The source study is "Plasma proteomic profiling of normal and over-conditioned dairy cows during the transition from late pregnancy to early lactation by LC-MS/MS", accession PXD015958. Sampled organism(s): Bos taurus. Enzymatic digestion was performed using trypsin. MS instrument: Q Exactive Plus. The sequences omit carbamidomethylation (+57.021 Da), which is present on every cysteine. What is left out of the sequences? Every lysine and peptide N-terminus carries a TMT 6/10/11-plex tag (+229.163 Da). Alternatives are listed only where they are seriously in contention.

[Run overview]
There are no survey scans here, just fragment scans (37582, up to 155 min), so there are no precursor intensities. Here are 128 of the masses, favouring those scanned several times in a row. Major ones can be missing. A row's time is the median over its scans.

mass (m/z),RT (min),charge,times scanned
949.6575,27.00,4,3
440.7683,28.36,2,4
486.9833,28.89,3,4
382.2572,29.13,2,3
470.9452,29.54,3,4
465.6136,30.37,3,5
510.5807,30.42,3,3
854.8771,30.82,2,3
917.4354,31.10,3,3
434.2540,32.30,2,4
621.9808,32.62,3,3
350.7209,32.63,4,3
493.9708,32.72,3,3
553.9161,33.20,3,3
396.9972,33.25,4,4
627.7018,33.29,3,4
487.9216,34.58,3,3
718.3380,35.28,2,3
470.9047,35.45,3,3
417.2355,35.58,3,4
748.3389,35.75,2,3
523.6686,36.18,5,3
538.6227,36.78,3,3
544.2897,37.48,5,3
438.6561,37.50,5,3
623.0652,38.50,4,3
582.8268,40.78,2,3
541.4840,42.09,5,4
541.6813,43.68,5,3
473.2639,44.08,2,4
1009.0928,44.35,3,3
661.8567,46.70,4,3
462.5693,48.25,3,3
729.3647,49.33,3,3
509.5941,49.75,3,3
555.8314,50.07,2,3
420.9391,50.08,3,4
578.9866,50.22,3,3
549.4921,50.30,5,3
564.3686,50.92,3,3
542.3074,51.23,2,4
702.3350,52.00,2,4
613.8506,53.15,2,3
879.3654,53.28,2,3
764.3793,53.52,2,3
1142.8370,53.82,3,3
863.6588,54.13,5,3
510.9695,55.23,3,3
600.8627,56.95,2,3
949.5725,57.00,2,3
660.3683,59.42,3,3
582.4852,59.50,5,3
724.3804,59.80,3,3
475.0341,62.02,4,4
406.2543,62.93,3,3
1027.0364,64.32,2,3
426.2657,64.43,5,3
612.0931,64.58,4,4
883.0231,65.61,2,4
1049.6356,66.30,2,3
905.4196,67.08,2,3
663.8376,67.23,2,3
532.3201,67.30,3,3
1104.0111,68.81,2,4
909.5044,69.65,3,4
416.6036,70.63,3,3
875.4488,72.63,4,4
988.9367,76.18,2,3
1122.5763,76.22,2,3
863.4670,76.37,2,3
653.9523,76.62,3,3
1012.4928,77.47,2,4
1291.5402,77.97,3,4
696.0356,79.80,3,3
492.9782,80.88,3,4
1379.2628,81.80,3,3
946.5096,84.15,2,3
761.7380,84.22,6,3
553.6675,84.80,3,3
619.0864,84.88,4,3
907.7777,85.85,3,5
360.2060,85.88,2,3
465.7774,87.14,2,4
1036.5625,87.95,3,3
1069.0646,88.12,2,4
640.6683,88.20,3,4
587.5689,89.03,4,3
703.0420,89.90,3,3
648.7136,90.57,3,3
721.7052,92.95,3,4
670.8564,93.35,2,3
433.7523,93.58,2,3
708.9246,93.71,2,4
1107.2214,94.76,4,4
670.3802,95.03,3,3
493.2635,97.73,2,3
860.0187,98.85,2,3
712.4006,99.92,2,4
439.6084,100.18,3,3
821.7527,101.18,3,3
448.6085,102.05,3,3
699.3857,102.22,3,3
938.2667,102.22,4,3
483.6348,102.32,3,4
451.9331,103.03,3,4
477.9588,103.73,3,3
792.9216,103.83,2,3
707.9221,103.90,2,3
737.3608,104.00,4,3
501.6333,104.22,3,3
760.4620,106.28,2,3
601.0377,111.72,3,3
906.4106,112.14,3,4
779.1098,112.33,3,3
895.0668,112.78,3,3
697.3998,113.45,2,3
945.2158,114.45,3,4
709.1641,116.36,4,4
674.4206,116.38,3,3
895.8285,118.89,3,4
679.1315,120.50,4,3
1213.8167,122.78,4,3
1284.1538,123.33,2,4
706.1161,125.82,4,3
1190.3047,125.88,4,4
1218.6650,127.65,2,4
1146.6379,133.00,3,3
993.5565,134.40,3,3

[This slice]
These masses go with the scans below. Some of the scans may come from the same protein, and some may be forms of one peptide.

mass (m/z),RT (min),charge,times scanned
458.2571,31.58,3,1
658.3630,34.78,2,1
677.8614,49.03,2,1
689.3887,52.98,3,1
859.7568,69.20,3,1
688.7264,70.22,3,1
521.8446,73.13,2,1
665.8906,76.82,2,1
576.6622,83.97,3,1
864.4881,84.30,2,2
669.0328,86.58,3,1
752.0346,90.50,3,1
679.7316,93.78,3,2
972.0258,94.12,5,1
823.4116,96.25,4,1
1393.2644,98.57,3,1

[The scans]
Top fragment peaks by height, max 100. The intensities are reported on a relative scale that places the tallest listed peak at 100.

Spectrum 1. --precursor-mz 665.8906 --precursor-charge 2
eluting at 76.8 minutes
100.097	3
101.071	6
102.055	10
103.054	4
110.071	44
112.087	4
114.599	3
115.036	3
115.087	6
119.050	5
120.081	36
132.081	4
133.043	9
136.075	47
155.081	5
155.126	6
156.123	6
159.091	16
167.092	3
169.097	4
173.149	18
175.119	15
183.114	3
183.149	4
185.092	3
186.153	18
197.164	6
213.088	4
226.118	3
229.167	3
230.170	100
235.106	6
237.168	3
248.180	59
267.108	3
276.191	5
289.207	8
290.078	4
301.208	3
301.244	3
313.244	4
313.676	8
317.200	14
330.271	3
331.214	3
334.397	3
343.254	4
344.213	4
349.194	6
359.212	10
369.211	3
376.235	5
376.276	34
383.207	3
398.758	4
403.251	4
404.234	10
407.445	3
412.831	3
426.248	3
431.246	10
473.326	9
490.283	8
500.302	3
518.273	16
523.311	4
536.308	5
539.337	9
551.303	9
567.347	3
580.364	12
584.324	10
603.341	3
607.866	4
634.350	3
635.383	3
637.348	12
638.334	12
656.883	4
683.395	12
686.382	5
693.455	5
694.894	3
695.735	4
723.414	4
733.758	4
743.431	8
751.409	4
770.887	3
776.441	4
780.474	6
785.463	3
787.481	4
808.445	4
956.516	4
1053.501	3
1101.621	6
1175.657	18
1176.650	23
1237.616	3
Ion assignments: 376.276 -> y(1) +K, 580.364 -> y(3) +GF, 693.455 -> y(4) +L, 780.474 -> y(5) +S, 317.200 -> b(1) +S, 404.234 -> b(2) +S, 551.303 -> b(3) +F, 638.334 -> b(4) +S, 751.409 -> b(5) +L, 808.445 -> b(6) +G, 289.207 -> a(1), 376.235 -> a(2), 523.311 -> a(3), 656.883 -> p-H2O(2+), 120.081 -> imm(F), 230.170 -> cleaved tag
Proposed peptides:
1. SSFSLGFK | 0.99

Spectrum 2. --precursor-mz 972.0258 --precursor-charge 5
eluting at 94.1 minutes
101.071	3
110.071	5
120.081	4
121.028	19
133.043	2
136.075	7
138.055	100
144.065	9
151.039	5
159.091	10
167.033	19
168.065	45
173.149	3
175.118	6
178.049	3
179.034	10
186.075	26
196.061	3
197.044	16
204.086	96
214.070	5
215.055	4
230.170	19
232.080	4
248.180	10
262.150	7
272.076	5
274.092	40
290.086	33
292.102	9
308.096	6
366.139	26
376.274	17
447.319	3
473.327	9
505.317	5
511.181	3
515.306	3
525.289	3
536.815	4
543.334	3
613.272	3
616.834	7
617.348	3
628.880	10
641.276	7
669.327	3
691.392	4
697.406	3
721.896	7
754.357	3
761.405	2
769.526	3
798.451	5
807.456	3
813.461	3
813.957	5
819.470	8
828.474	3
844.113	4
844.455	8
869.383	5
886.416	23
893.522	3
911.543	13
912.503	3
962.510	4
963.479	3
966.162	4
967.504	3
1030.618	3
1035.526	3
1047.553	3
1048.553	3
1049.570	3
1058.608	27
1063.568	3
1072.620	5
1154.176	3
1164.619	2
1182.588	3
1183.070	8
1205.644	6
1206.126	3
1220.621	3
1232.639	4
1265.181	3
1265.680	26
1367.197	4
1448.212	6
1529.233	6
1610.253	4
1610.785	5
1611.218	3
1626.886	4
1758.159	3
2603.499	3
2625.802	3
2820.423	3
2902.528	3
Ion assignments: none
Proposed peptides: unidentified

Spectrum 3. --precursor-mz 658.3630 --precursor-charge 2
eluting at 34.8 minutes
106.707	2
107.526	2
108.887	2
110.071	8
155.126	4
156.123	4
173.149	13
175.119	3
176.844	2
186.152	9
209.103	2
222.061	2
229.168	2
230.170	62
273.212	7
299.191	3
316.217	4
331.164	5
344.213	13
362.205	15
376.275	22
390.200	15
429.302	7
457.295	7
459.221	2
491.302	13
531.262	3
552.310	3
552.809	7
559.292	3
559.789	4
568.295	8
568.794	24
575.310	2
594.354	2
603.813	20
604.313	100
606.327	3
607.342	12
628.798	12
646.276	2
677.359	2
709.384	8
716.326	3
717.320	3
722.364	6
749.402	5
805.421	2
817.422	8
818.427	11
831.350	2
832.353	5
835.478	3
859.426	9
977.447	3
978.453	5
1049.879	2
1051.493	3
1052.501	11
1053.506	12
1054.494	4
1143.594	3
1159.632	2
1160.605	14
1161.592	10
Ion assignments: 376.275 -> y(1) +K, 607.342 -> y(3) +CA, 722.364 -> y(4) +D, 859.426 -> y(5) +H, 344.213 -> b(1) +N, 457.295 -> b(2) +I, 594.354 -> b(3) +H, 709.384 -> b(4) +D, 316.217 -> a(1), 429.302 -> a(2), 110.071 -> imm(H), 230.170 -> cleaved tag
Proposed peptides:
1. NIHDCAK | 0.98

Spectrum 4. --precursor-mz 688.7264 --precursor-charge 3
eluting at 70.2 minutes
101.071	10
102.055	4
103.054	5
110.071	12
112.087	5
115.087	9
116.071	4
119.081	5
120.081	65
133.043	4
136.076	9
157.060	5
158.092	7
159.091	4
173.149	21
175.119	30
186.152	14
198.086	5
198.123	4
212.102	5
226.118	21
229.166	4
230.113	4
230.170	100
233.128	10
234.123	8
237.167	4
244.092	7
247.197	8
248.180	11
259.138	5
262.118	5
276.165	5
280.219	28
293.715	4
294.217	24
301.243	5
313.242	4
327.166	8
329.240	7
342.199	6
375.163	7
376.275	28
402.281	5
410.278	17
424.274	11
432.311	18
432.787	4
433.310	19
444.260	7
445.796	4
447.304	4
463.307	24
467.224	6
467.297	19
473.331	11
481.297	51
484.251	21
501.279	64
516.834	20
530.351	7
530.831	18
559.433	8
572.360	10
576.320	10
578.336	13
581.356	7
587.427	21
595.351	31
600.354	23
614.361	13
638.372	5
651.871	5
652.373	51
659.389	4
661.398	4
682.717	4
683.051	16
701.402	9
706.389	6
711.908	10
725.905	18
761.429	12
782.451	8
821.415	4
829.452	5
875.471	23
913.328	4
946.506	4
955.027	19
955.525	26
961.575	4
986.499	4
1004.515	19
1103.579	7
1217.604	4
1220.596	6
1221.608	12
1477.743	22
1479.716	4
Ion assignments: 175.119 -> y(1) +R, 276.165 -> y(2) +T, 501.279 -> y(4) +PQ, 614.361 -> y(5) +I, 761.429 -> y(6) +F, 875.471 -> y(7) +N, 1004.515 -> y(8) +E, 1103.579 -> y(9) +V, 1477.743 -> y(12) +PYN, 587.427 -> b(1) +K, 294.217 -> b(1)(2+), 424.274 -> b(3)(2+) +PY, 481.297 -> b(4)(2+) +N, 530.831 -> b(5)(2+) +V, 595.351 -> b(6)(2+) +E, 652.373 -> b(7)(2+) +N, 725.905 -> b(8)(2+) +F, 782.451 -> b(9)(2+) +I, 158.092 -> y(1)-NH3, 259.138 -> y(2)-NH3, 484.251 -> y(4)-NH3, 986.499 -> y(8)-H2O, 559.433 -> a(1), 682.717 -> p-H2O(3+), 683.051 -> p-NH3(3+), 198.123 -> PQ-CO internal, 212.102 -> QT-H2O internal, 226.118 -> PQ internal, 230.113 -> QT internal, 234.123 -> NF-CO internal, 244.092 -> EN internal, 262.118 -> NF internal, 327.166 -> PQT internal, 375.163 -> PYN internal, 101.071 -> imm(Q), 102.055 -> imm(E), 112.087 -> imm(R-NH3), 120.081 -> imm(F), 136.076 -> imm(Y), 230.170 -> cleaved tag
Proposed peptides:
1. KPYNVENFIPQTR | 0.99

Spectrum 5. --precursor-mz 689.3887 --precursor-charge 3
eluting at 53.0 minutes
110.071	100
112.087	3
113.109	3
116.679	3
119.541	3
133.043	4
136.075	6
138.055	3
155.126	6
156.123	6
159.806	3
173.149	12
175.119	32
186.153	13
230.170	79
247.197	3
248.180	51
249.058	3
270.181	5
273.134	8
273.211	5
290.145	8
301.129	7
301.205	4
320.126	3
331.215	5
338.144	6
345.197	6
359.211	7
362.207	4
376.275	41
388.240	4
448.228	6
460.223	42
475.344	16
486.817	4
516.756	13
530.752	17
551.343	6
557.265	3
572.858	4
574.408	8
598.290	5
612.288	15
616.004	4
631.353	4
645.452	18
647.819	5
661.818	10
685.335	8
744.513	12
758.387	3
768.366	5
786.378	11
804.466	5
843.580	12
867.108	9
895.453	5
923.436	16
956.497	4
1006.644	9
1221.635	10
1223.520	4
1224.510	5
Ion assignments: 376.275 -> y(1) +K, 475.344 -> y(2) +V, 574.408 -> y(3) +V, 645.452 -> y(4) +A, 744.513 -> y(5) +V, 843.580 -> y(6) +V, 1006.644 -> y(7) +Y, 345.197 -> b(1) +D, 460.223 -> b(2) +D, 685.335 -> b(4) +PQ, 786.378 -> b(5) +T, 923.436 -> b(6) +H, 530.752 -> b(7)(2+) +H, 612.288 -> b(8)(2+) +Y, 661.818 -> b(9)(2+) +V, 768.366 -> b(5)-H2O, 758.387 -> a(5), 270.181 -> VVA internal, 273.134 -> HY-CO internal, 301.129 -> HY internal, 362.207 -> YVV internal, 110.071 -> imm(H), 136.075 -> imm(Y), 230.170 -> cleaved tag
Proposed peptides:
1. DDPQTHHYVVAVVK | 0.99

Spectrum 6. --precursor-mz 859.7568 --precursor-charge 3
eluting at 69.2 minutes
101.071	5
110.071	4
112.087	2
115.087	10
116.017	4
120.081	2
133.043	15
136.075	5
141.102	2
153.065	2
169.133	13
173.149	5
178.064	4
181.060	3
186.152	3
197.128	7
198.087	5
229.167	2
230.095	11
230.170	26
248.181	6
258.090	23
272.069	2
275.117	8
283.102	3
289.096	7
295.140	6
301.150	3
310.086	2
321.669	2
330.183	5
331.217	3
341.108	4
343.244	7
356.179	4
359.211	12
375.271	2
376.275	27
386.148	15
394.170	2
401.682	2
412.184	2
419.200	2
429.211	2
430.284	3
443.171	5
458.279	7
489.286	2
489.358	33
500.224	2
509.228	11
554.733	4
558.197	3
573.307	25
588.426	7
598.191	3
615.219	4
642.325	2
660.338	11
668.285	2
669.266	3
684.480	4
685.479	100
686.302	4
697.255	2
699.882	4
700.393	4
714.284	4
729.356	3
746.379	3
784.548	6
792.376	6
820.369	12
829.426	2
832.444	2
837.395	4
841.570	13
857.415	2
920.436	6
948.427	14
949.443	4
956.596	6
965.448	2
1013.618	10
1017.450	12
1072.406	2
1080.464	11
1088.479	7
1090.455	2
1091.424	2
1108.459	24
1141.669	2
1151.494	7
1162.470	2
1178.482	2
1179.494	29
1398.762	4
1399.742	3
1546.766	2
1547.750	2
Ion assignments: 376.275 -> y(1) +K, 489.358 -> y(2) +L, 588.426 -> y(3) +V, 685.479 -> y(4) +P, 343.244 -> y(4)(2+), 784.548 -> y(5) +V, 841.570 -> y(6) +G, 956.596 -> y(7) +N(+0.98), 1013.618 -> y(8) +G, 1141.669 -> y(9) +Q, 1398.762 -> y(11) +PC, 699.882 -> y(11)(2+), 359.211 -> b(1) +E, 458.279 -> b(2) +V, 573.307 -> b(3) +D, 660.338 -> b(4) +S, 820.369 -> b(5) +C, 948.427 -> b(6) +Q, 1108.459 -> b(7) +C, 1179.494 -> b(8) +A, 642.325 -> b(4)-H2O, 1090.455 -> b(7)-H2O, 1091.424 -> b(7)-NH3, 1162.470 -> b(8)-NH3, 331.217 -> a(1), 430.284 -> a(2), 792.376 -> a(5), 920.436 -> a(6), 1080.464 -> a(7), 1151.494 -> a(8), 169.133 -> VP-CO internal, 197.128 -> VP internal, 230.095 -> PC-CO internal, 258.090 -> PC internal, 289.096 -> CQ internal, 386.148 -> PCQ internal, 443.171 -> PCQG internal, 558.197 -> PCQGN(+0.98) internal, 615.219 -> PCQGN(+0.98)G internal, 101.071 -> imm(Q), 133.043 -> imm(C(cam)), 230.170 -> cleaved tag
Proposed peptides:
1. EVDSCQCAPCQGN(+0.98)GVPVLK | 0.99

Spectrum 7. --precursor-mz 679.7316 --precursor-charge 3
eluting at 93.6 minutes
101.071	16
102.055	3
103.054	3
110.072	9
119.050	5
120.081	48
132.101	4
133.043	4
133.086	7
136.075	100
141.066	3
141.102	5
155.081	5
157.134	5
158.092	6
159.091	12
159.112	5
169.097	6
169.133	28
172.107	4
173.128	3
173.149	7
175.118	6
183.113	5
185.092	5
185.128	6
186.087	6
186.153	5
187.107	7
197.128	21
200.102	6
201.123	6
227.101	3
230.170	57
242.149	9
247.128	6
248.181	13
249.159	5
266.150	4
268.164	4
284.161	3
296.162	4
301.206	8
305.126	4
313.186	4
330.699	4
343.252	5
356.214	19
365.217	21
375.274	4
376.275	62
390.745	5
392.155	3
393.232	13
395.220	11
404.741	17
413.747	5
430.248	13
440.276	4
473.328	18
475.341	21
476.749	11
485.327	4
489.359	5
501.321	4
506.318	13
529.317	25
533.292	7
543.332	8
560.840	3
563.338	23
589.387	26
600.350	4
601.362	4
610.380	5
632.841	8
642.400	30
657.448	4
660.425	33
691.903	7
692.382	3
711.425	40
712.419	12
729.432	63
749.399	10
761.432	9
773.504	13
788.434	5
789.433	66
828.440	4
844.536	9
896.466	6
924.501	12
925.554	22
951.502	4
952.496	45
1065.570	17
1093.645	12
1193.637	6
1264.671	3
Ion assignments: 376.275 -> y(1) +K, 475.341 -> y(2) +V, 589.387 -> y(3) +N, 660.425 -> y(4) +A, 773.504 -> y(5) +I, 844.536 -> y(6) +A, 393.232 -> b(1) +Y, 506.318 -> b(2) +L, 563.338 -> b(3) +G, 789.433 -> b(5) +PE, 952.496 -> b(6) +Y, 1065.570 -> b(7) +L, 1193.637 -> b(8) +Q, 1264.671 -> b(9) +A, 761.432 -> a(5), 924.501 -> a(6), 268.164 -> LGP internal, 313.186 -> LQA internal, 101.071 -> imm(Q), 102.055 -> imm(E), 136.075 -> imm(Y), 230.170 -> cleaved tag
Proposed peptides:
1. YLGPEYLQAIANVK | 0.99

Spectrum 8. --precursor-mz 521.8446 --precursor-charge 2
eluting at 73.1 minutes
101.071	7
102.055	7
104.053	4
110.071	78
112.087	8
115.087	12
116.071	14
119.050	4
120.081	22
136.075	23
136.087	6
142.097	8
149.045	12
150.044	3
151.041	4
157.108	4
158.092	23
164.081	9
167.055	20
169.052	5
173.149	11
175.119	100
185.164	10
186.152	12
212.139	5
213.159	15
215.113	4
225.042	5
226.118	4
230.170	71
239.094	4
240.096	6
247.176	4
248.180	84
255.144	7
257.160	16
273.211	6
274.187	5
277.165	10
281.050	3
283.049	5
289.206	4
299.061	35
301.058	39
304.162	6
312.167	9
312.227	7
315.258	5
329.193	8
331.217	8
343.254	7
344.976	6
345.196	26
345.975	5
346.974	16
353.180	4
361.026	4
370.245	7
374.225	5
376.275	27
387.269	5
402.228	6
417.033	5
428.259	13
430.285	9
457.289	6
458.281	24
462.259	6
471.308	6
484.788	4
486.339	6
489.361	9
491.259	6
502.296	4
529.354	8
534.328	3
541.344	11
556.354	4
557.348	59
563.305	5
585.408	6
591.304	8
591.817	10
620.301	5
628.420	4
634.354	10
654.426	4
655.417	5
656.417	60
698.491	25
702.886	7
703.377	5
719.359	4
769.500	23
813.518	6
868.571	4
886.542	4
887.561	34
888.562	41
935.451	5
Ion assignments: 175.119 -> y(1) +R, 274.187 -> y(2) +V, 387.269 -> y(3) +L, 486.339 -> y(4) +V, 585.408 -> y(5) +V, 698.491 -> y(6) +L, 345.196 -> b(1) +D, 458.281 -> b(2) +L, 557.348 -> b(3) +V, 656.417 -> b(4) +V, 769.500 -> b(5) +L, 868.571 -> b(6) +V, 157.108 -> y(1)-H2O, 158.092 -> y(1)-NH3, 257.160 -> y(2)-NH3, 370.245 -> y(3)-NH3, 430.285 -> a(2), 529.354 -> a(3), 628.420 -> a(4), 312.227 -> LVV internal, 112.087 -> imm(R-NH3), 230.170 -> cleaved tag
Proposed peptides:
1. DLVVLVR | 0.99

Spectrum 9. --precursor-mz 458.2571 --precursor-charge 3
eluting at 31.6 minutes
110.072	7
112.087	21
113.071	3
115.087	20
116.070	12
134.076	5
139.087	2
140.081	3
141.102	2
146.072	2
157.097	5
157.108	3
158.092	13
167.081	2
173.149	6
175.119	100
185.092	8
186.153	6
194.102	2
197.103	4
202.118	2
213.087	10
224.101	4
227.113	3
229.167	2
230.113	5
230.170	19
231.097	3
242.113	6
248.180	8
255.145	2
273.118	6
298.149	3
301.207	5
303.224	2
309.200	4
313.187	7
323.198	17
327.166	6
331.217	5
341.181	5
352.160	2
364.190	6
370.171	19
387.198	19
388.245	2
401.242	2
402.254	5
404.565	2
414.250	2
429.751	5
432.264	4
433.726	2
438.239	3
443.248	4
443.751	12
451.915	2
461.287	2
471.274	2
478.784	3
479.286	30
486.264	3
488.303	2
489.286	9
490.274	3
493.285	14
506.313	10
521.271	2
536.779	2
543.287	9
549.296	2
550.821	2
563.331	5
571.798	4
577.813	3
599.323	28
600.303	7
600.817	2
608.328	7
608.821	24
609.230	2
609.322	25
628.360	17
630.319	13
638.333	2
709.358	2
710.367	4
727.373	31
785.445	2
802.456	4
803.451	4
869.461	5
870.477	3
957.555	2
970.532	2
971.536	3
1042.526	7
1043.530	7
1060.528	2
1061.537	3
Ion assignments: 175.119 -> y(1) +R, 387.198 -> y(3) +PD, 194.102 -> y(3)(2+), 486.264 -> y(4) +V, 543.287 -> y(5) +G, 630.319 -> y(6) +S, 536.779 -> y(10)(2+), 301.207 -> b(1) +A, 402.254 -> b(2) +T, 157.108 -> y(1)-H2O, 158.092 -> y(1)-NH3, 273.118 -> y(2)-NH3, 370.171 -> y(3)-NH3, 488.303 -> a(3), 341.181 -> SGVP internal, 112.087 -> imm(R-NH3), 230.170 -> cleaved tag
Proposed peptides:
1. ATNRASGVPDR | 0.99

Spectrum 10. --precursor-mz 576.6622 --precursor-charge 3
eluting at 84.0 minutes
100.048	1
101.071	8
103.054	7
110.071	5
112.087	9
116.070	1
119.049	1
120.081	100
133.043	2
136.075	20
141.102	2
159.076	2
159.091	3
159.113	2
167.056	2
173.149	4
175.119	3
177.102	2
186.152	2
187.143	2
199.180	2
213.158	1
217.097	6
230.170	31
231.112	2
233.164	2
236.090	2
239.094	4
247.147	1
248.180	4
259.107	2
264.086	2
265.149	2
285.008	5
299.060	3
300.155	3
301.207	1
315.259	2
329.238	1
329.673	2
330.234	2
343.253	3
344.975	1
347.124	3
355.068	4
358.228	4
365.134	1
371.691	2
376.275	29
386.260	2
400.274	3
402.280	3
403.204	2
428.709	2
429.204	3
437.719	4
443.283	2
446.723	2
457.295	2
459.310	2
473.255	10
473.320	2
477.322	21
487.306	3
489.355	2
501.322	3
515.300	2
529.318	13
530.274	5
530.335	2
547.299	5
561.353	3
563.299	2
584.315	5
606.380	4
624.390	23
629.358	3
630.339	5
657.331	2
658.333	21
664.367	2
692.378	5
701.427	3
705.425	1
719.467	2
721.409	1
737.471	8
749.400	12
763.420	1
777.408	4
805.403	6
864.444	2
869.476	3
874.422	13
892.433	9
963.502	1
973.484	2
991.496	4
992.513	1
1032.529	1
Ion assignments: 376.275 -> y(1) +K, 477.322 -> y(2) +T, 624.390 -> y(3) +F, 737.471 -> y(4) +L, 358.228 -> b(1) +Q, 473.255 -> b(2) +D, 530.274 -> b(3) +G, 658.333 -> b(4) +Q, 805.403 -> b(5) +F, 892.433 -> b(6) +S, 991.496 -> b(7) +V, 459.310 -> y(2)-H2O, 606.380 -> y(3)-H2O, 719.467 -> y(4)-H2O, 874.422 -> b(6)-H2O, 973.484 -> b(7)-H2O, 330.234 -> a(1), 630.339 -> a(4), 777.408 -> a(5), 864.444 -> a(6), 963.502 -> a(7), 213.158 -> VL internal, 101.071 -> imm(Q), 120.081 -> imm(F), 230.170 -> cleaved tag
Proposed peptides:
1. QDGQFSVLFTK | 0.99

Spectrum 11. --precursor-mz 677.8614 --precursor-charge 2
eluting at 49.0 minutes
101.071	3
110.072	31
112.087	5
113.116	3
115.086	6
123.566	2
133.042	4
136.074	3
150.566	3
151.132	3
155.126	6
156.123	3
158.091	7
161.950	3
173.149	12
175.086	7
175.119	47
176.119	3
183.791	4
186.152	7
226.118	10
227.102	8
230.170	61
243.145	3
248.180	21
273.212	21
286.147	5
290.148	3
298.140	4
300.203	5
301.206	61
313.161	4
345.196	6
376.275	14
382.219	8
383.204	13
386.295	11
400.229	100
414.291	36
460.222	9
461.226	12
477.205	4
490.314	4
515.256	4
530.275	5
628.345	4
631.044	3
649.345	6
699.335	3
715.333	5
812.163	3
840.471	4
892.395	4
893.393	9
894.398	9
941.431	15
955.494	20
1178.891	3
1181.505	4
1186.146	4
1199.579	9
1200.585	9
Ion assignments: 175.119 -> y(1) +R, 400.229 -> y(3) +PQ, 515.256 -> y(4) +D, 715.333 -> y(6) +AE, 941.431 -> y(8) +PE, 301.206 -> b(1) +A, 414.291 -> b(2) +I, 840.471 -> b(6), 955.494 -> b(7) +D, 158.091 -> y(1)-NH3, 286.147 -> y(2)-NH3, 382.219 -> y(3)-H2O, 383.204 -> y(3)-NH3, 273.212 -> a(1), 386.295 -> a(2), 226.118 -> PQ internal, 227.102 -> PE internal, 298.140 -> PEA internal, 101.071 -> imm(Q), 112.087 -> imm(R-NH3), 230.170 -> cleaved tag
Proposed peptides:
1. AIPEAEDPQR | 0.99

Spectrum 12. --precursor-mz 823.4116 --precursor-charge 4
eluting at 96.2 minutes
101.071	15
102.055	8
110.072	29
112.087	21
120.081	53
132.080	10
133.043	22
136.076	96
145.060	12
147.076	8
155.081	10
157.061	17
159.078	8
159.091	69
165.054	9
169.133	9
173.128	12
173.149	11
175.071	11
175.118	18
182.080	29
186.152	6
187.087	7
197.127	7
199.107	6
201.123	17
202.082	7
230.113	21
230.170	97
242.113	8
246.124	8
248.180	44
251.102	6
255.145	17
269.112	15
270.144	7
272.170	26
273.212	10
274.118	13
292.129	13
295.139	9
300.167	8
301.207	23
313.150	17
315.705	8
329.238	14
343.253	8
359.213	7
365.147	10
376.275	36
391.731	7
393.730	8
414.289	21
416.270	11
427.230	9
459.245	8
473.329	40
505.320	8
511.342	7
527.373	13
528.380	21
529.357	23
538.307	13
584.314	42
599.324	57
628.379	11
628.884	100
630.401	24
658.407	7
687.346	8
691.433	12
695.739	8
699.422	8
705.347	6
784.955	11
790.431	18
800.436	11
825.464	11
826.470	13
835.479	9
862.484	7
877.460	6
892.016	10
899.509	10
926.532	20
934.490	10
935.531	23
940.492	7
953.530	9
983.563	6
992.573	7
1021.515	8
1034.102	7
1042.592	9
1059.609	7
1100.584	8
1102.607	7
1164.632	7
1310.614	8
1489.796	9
Ion assignments: 175.118 -> y(1) +R, 329.238 -> b(1) +V, 416.270 -> b(2) +S, 529.357 -> b(3) +I, 630.401 -> b(4) +T, 790.431 -> b(5) +C, 877.460 -> b(6) +S, 934.490 -> b(7) +G, 1021.515 -> b(8) +S, 511.342 -> b(3)-H2O, 101.071 -> imm(Q), 112.087 -> imm(R-NH3), 133.043 -> imm(C(cam)), 136.076 -> imm(Y), 159.091 -> imm(W), 230.170 -> cleaved tag
Proposed peptides:
1. VSITCSGSSSNIGTYTVGWYQQVPGSGLR | 0.85

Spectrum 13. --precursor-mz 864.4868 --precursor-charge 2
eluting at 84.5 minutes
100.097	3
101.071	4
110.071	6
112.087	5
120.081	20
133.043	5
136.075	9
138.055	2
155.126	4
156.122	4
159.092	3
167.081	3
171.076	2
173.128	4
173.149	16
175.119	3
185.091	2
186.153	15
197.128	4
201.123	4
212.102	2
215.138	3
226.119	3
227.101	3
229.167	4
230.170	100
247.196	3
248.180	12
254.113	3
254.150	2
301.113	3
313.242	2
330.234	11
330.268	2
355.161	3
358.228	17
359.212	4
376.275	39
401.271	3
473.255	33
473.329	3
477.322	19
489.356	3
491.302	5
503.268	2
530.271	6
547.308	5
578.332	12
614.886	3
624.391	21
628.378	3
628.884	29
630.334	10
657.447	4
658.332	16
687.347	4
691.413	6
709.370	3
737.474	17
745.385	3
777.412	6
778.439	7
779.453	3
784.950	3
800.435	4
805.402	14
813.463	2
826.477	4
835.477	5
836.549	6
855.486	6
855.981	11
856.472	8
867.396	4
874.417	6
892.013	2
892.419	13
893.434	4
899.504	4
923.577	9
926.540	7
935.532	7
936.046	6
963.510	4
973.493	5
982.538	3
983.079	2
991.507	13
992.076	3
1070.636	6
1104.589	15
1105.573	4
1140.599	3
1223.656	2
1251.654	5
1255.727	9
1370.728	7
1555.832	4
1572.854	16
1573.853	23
The same neutral mass as scan 10, at another charge. Shared peaks include that scan's b(3), b(4), b(5), b(7), y(1), y(2), y(3) and y(4).
Ion assignments: 376.275 -> y(1) +K, 477.322 -> y(2) +T, 624.391 -> y(3) +F, 737.474 -> y(4) +L, 836.549 -> y(5) +V, 923.577 -> y(6) +S, 1070.636 -> y(7) +F, 1255.727 -> y(9) +GQ, 1370.728 -> y(10) +D, 358.228 -> b(1) +Q, 473.255 -> b(2) +D, 530.271 -> b(3) +G, 658.332 -> b(4) +Q, 805.402 -> b(5) +F, 991.507 -> b(7) +SV, 1104.589 -> b(8) +L, 1251.654 -> b(9) +F, 874.417 -> b(6)-H2O, 973.493 -> b(7)-H2O, 330.234 -> a(1), 777.412 -> a(5), 963.510 -> a(7), 1223.656 -> a(9), 855.486 -> p-H2O(2+), 855.981 -> p-NH3(2+), 301.113 -> DGQ internal, 101.071 -> imm(Q), 120.081 -> imm(F), 230.170 -> cleaved tag
Proposed peptides:
1. QDGQFSVLFTK | 0.99

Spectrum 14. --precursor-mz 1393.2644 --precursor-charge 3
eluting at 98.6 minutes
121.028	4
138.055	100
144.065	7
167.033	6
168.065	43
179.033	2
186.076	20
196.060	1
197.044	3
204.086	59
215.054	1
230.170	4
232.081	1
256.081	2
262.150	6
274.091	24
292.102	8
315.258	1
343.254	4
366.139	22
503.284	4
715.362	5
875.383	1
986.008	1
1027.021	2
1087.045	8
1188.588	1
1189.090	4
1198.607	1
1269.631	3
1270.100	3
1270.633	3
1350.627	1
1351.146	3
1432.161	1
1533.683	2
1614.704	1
Ion assignments: 262.150 -> y(2) +SR, 343.254 -> b(1) +L, 503.284 -> b(2) +C, 715.362 -> b(4) +PD, 875.383 -> b(5) +C, 1198.607 -> b(8) +PLL, 1269.631 -> b(9) +A, 315.258 -> a(1), 138.055 -> HexNAc fragment oxonium, 144.065 -> HexNAc fragment oxonium, 168.065 -> HexNAc-2H2O oxonium, 186.076 -> HexNAc-H2O oxonium, 204.086 -> HexNAc oxonium, 274.091 -> NeuAc-H2O oxonium, 292.102 -> NeuAc oxonium, 366.139 -> HexHexNAc oxonium, 1087.045 -> Y1(2+), 1188.588 -> Y2(2+), 1350.627 -> Y4(2+), 230.170 -> cleaved tag, 1189.090 -> Y2(2+) M+1, 1270.633 -> b(9) M+1
Proposed peptides:
1. LCPDCPLLAPLNDSR with an N-glycan of about 2206 Da, composition not settled, taking the precursor as the M+2 isotope peak | 0.90

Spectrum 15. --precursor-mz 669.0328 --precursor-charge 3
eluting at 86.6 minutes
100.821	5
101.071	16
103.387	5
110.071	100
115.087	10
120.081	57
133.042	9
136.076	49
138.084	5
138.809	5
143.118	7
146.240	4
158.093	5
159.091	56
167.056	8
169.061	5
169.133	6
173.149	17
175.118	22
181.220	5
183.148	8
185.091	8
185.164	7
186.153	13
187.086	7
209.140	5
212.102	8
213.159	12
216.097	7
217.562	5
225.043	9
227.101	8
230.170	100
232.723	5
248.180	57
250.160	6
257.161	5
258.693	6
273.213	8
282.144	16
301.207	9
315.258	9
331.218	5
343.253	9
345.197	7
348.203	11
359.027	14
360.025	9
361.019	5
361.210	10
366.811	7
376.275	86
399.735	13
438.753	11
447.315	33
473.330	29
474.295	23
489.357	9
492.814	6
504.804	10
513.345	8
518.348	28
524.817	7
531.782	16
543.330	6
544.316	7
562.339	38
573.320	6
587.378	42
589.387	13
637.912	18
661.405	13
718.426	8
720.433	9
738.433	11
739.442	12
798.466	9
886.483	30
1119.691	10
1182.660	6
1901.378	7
Ion assignments: 376.275 -> y(1) +K, 447.315 -> y(2) +A, 518.348 -> y(3) +A, 589.387 -> y(4) +A, 718.426 -> y(5) +E, 361.210 -> b(1) +M, 474.295 -> b(2) +L, 587.378 -> b(3) +L, 886.483 -> b(6) +PSD, 101.071 -> imm(Q), 159.091 -> imm(W), 230.170 -> cleaved tag
Proposed peptides:
1. MLLPSDWSQEAAAK | 0.99

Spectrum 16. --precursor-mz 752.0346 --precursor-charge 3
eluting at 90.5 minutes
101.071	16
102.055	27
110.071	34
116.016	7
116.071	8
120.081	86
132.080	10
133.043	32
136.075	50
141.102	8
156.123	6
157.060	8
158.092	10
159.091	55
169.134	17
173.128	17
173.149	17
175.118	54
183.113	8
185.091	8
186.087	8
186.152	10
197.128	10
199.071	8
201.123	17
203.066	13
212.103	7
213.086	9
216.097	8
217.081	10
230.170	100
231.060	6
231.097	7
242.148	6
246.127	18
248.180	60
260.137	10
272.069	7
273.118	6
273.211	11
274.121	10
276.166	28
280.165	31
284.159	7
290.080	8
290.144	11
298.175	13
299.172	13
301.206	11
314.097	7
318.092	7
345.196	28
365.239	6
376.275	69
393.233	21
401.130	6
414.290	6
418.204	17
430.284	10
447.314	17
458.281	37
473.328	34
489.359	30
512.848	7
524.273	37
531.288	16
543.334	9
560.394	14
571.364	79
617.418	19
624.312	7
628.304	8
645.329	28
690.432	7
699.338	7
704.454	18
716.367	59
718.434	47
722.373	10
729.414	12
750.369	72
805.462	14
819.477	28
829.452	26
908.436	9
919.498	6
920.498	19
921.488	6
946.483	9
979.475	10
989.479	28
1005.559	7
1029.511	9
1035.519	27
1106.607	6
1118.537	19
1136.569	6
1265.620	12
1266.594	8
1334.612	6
Ion assignments: 175.118 -> y(1) +R, 290.144 -> y(2) +D, 418.204 -> y(3) +Q, 531.288 -> y(4) +L, 645.329 -> y(5) +N, 716.367 -> y(6) +A, 829.452 -> y(7) +L, 989.479 -> y(8) +C, 1118.537 -> y(9) +E, 1334.612 -> y(11) +DT, 345.196 -> b(1) +D, 458.281 -> b(2) +L, 571.364 -> b(3) +L, 718.434 -> b(4) +F, 805.462 -> b(5) +S, 920.498 -> b(6) +D, 1035.519 -> b(7) +D, 1136.569 -> b(8) +T, 1265.620 -> b(9) +E, 158.092 -> y(1)-NH3, 273.118 -> y(2)-NH3, 628.304 -> y(5)-NH3, 699.338 -> y(6)-NH3, 430.284 -> a(2), 299.172 -> LAN internal, 318.092 -> SDD internal, 101.071 -> imm(Q), 102.055 -> imm(E), 120.081 -> imm(F), 133.043 -> imm(C(cam)), 230.170 -> cleaved tag
Proposed peptides:
1. DLLFSDDTECLANLQDR | 0.99

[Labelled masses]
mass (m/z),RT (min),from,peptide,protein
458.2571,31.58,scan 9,ATNRASGVPDR,Ig lamda chain variable region (A0A6B9SF49)
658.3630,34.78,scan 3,NIHDCAK,C8B
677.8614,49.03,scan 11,AIPEAEDPQR,INHCA
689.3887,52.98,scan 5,DDPQTHHYVVAVVK,INHCA
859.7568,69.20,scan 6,EVDSCQCAPCQGN(+0.98)GVPVLK,C8B
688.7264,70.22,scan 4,KPYNVENFIPQTR,C8B
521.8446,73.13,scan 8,DLVVLVR,C8B
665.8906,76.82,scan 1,SSFSLGFK,C8B
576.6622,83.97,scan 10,QDGQFSVLFTK,AHSG
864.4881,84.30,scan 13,QDGQFSVLFTK,AHSG
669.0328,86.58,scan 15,MLLPSDWSQEAAAK,INHCA
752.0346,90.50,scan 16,DLLFSDDTECLANLQDR,INHCA
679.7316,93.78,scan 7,YLGPEYLQAIANVK,INHCA
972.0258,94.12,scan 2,unknown,-
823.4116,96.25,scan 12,VSITCSGSSSNIGTYTVGWYQQVPGSGLR,Ig lamda chain variable region (A0A6B9SCG2)
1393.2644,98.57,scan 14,"LCPDCPLLAPLNDSR with an N-glycan of about 2206 Da, composition not settled, taking the precursor as the M+2 isotope peak",AHSG

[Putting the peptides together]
- Scans 1, 3, 4, 6 and 8: 5 peptides of Complement component C8 beta chain (C8B, A0AAA9TJ14). These scans cover residues 212-224, 252-259, 374-380, 422-428 and 499-517 of its 590 residues.
- Scans 5, 7, 11, 15 and 16: 5 peptides of Inhibitor of carbonic anhydrase (INHCA, A0A3Q1MUV9). These scans cover residues 108-121, 153-166, 353-362, 657-673 and 679-692 of its 708 residues.
- Scans 10, 13 and 14: 2 peptides of Alpha-2-HS-glycoprotein (AHSG, P12763). These scans cover residues 121-131 and 145-159 of its 359 residues.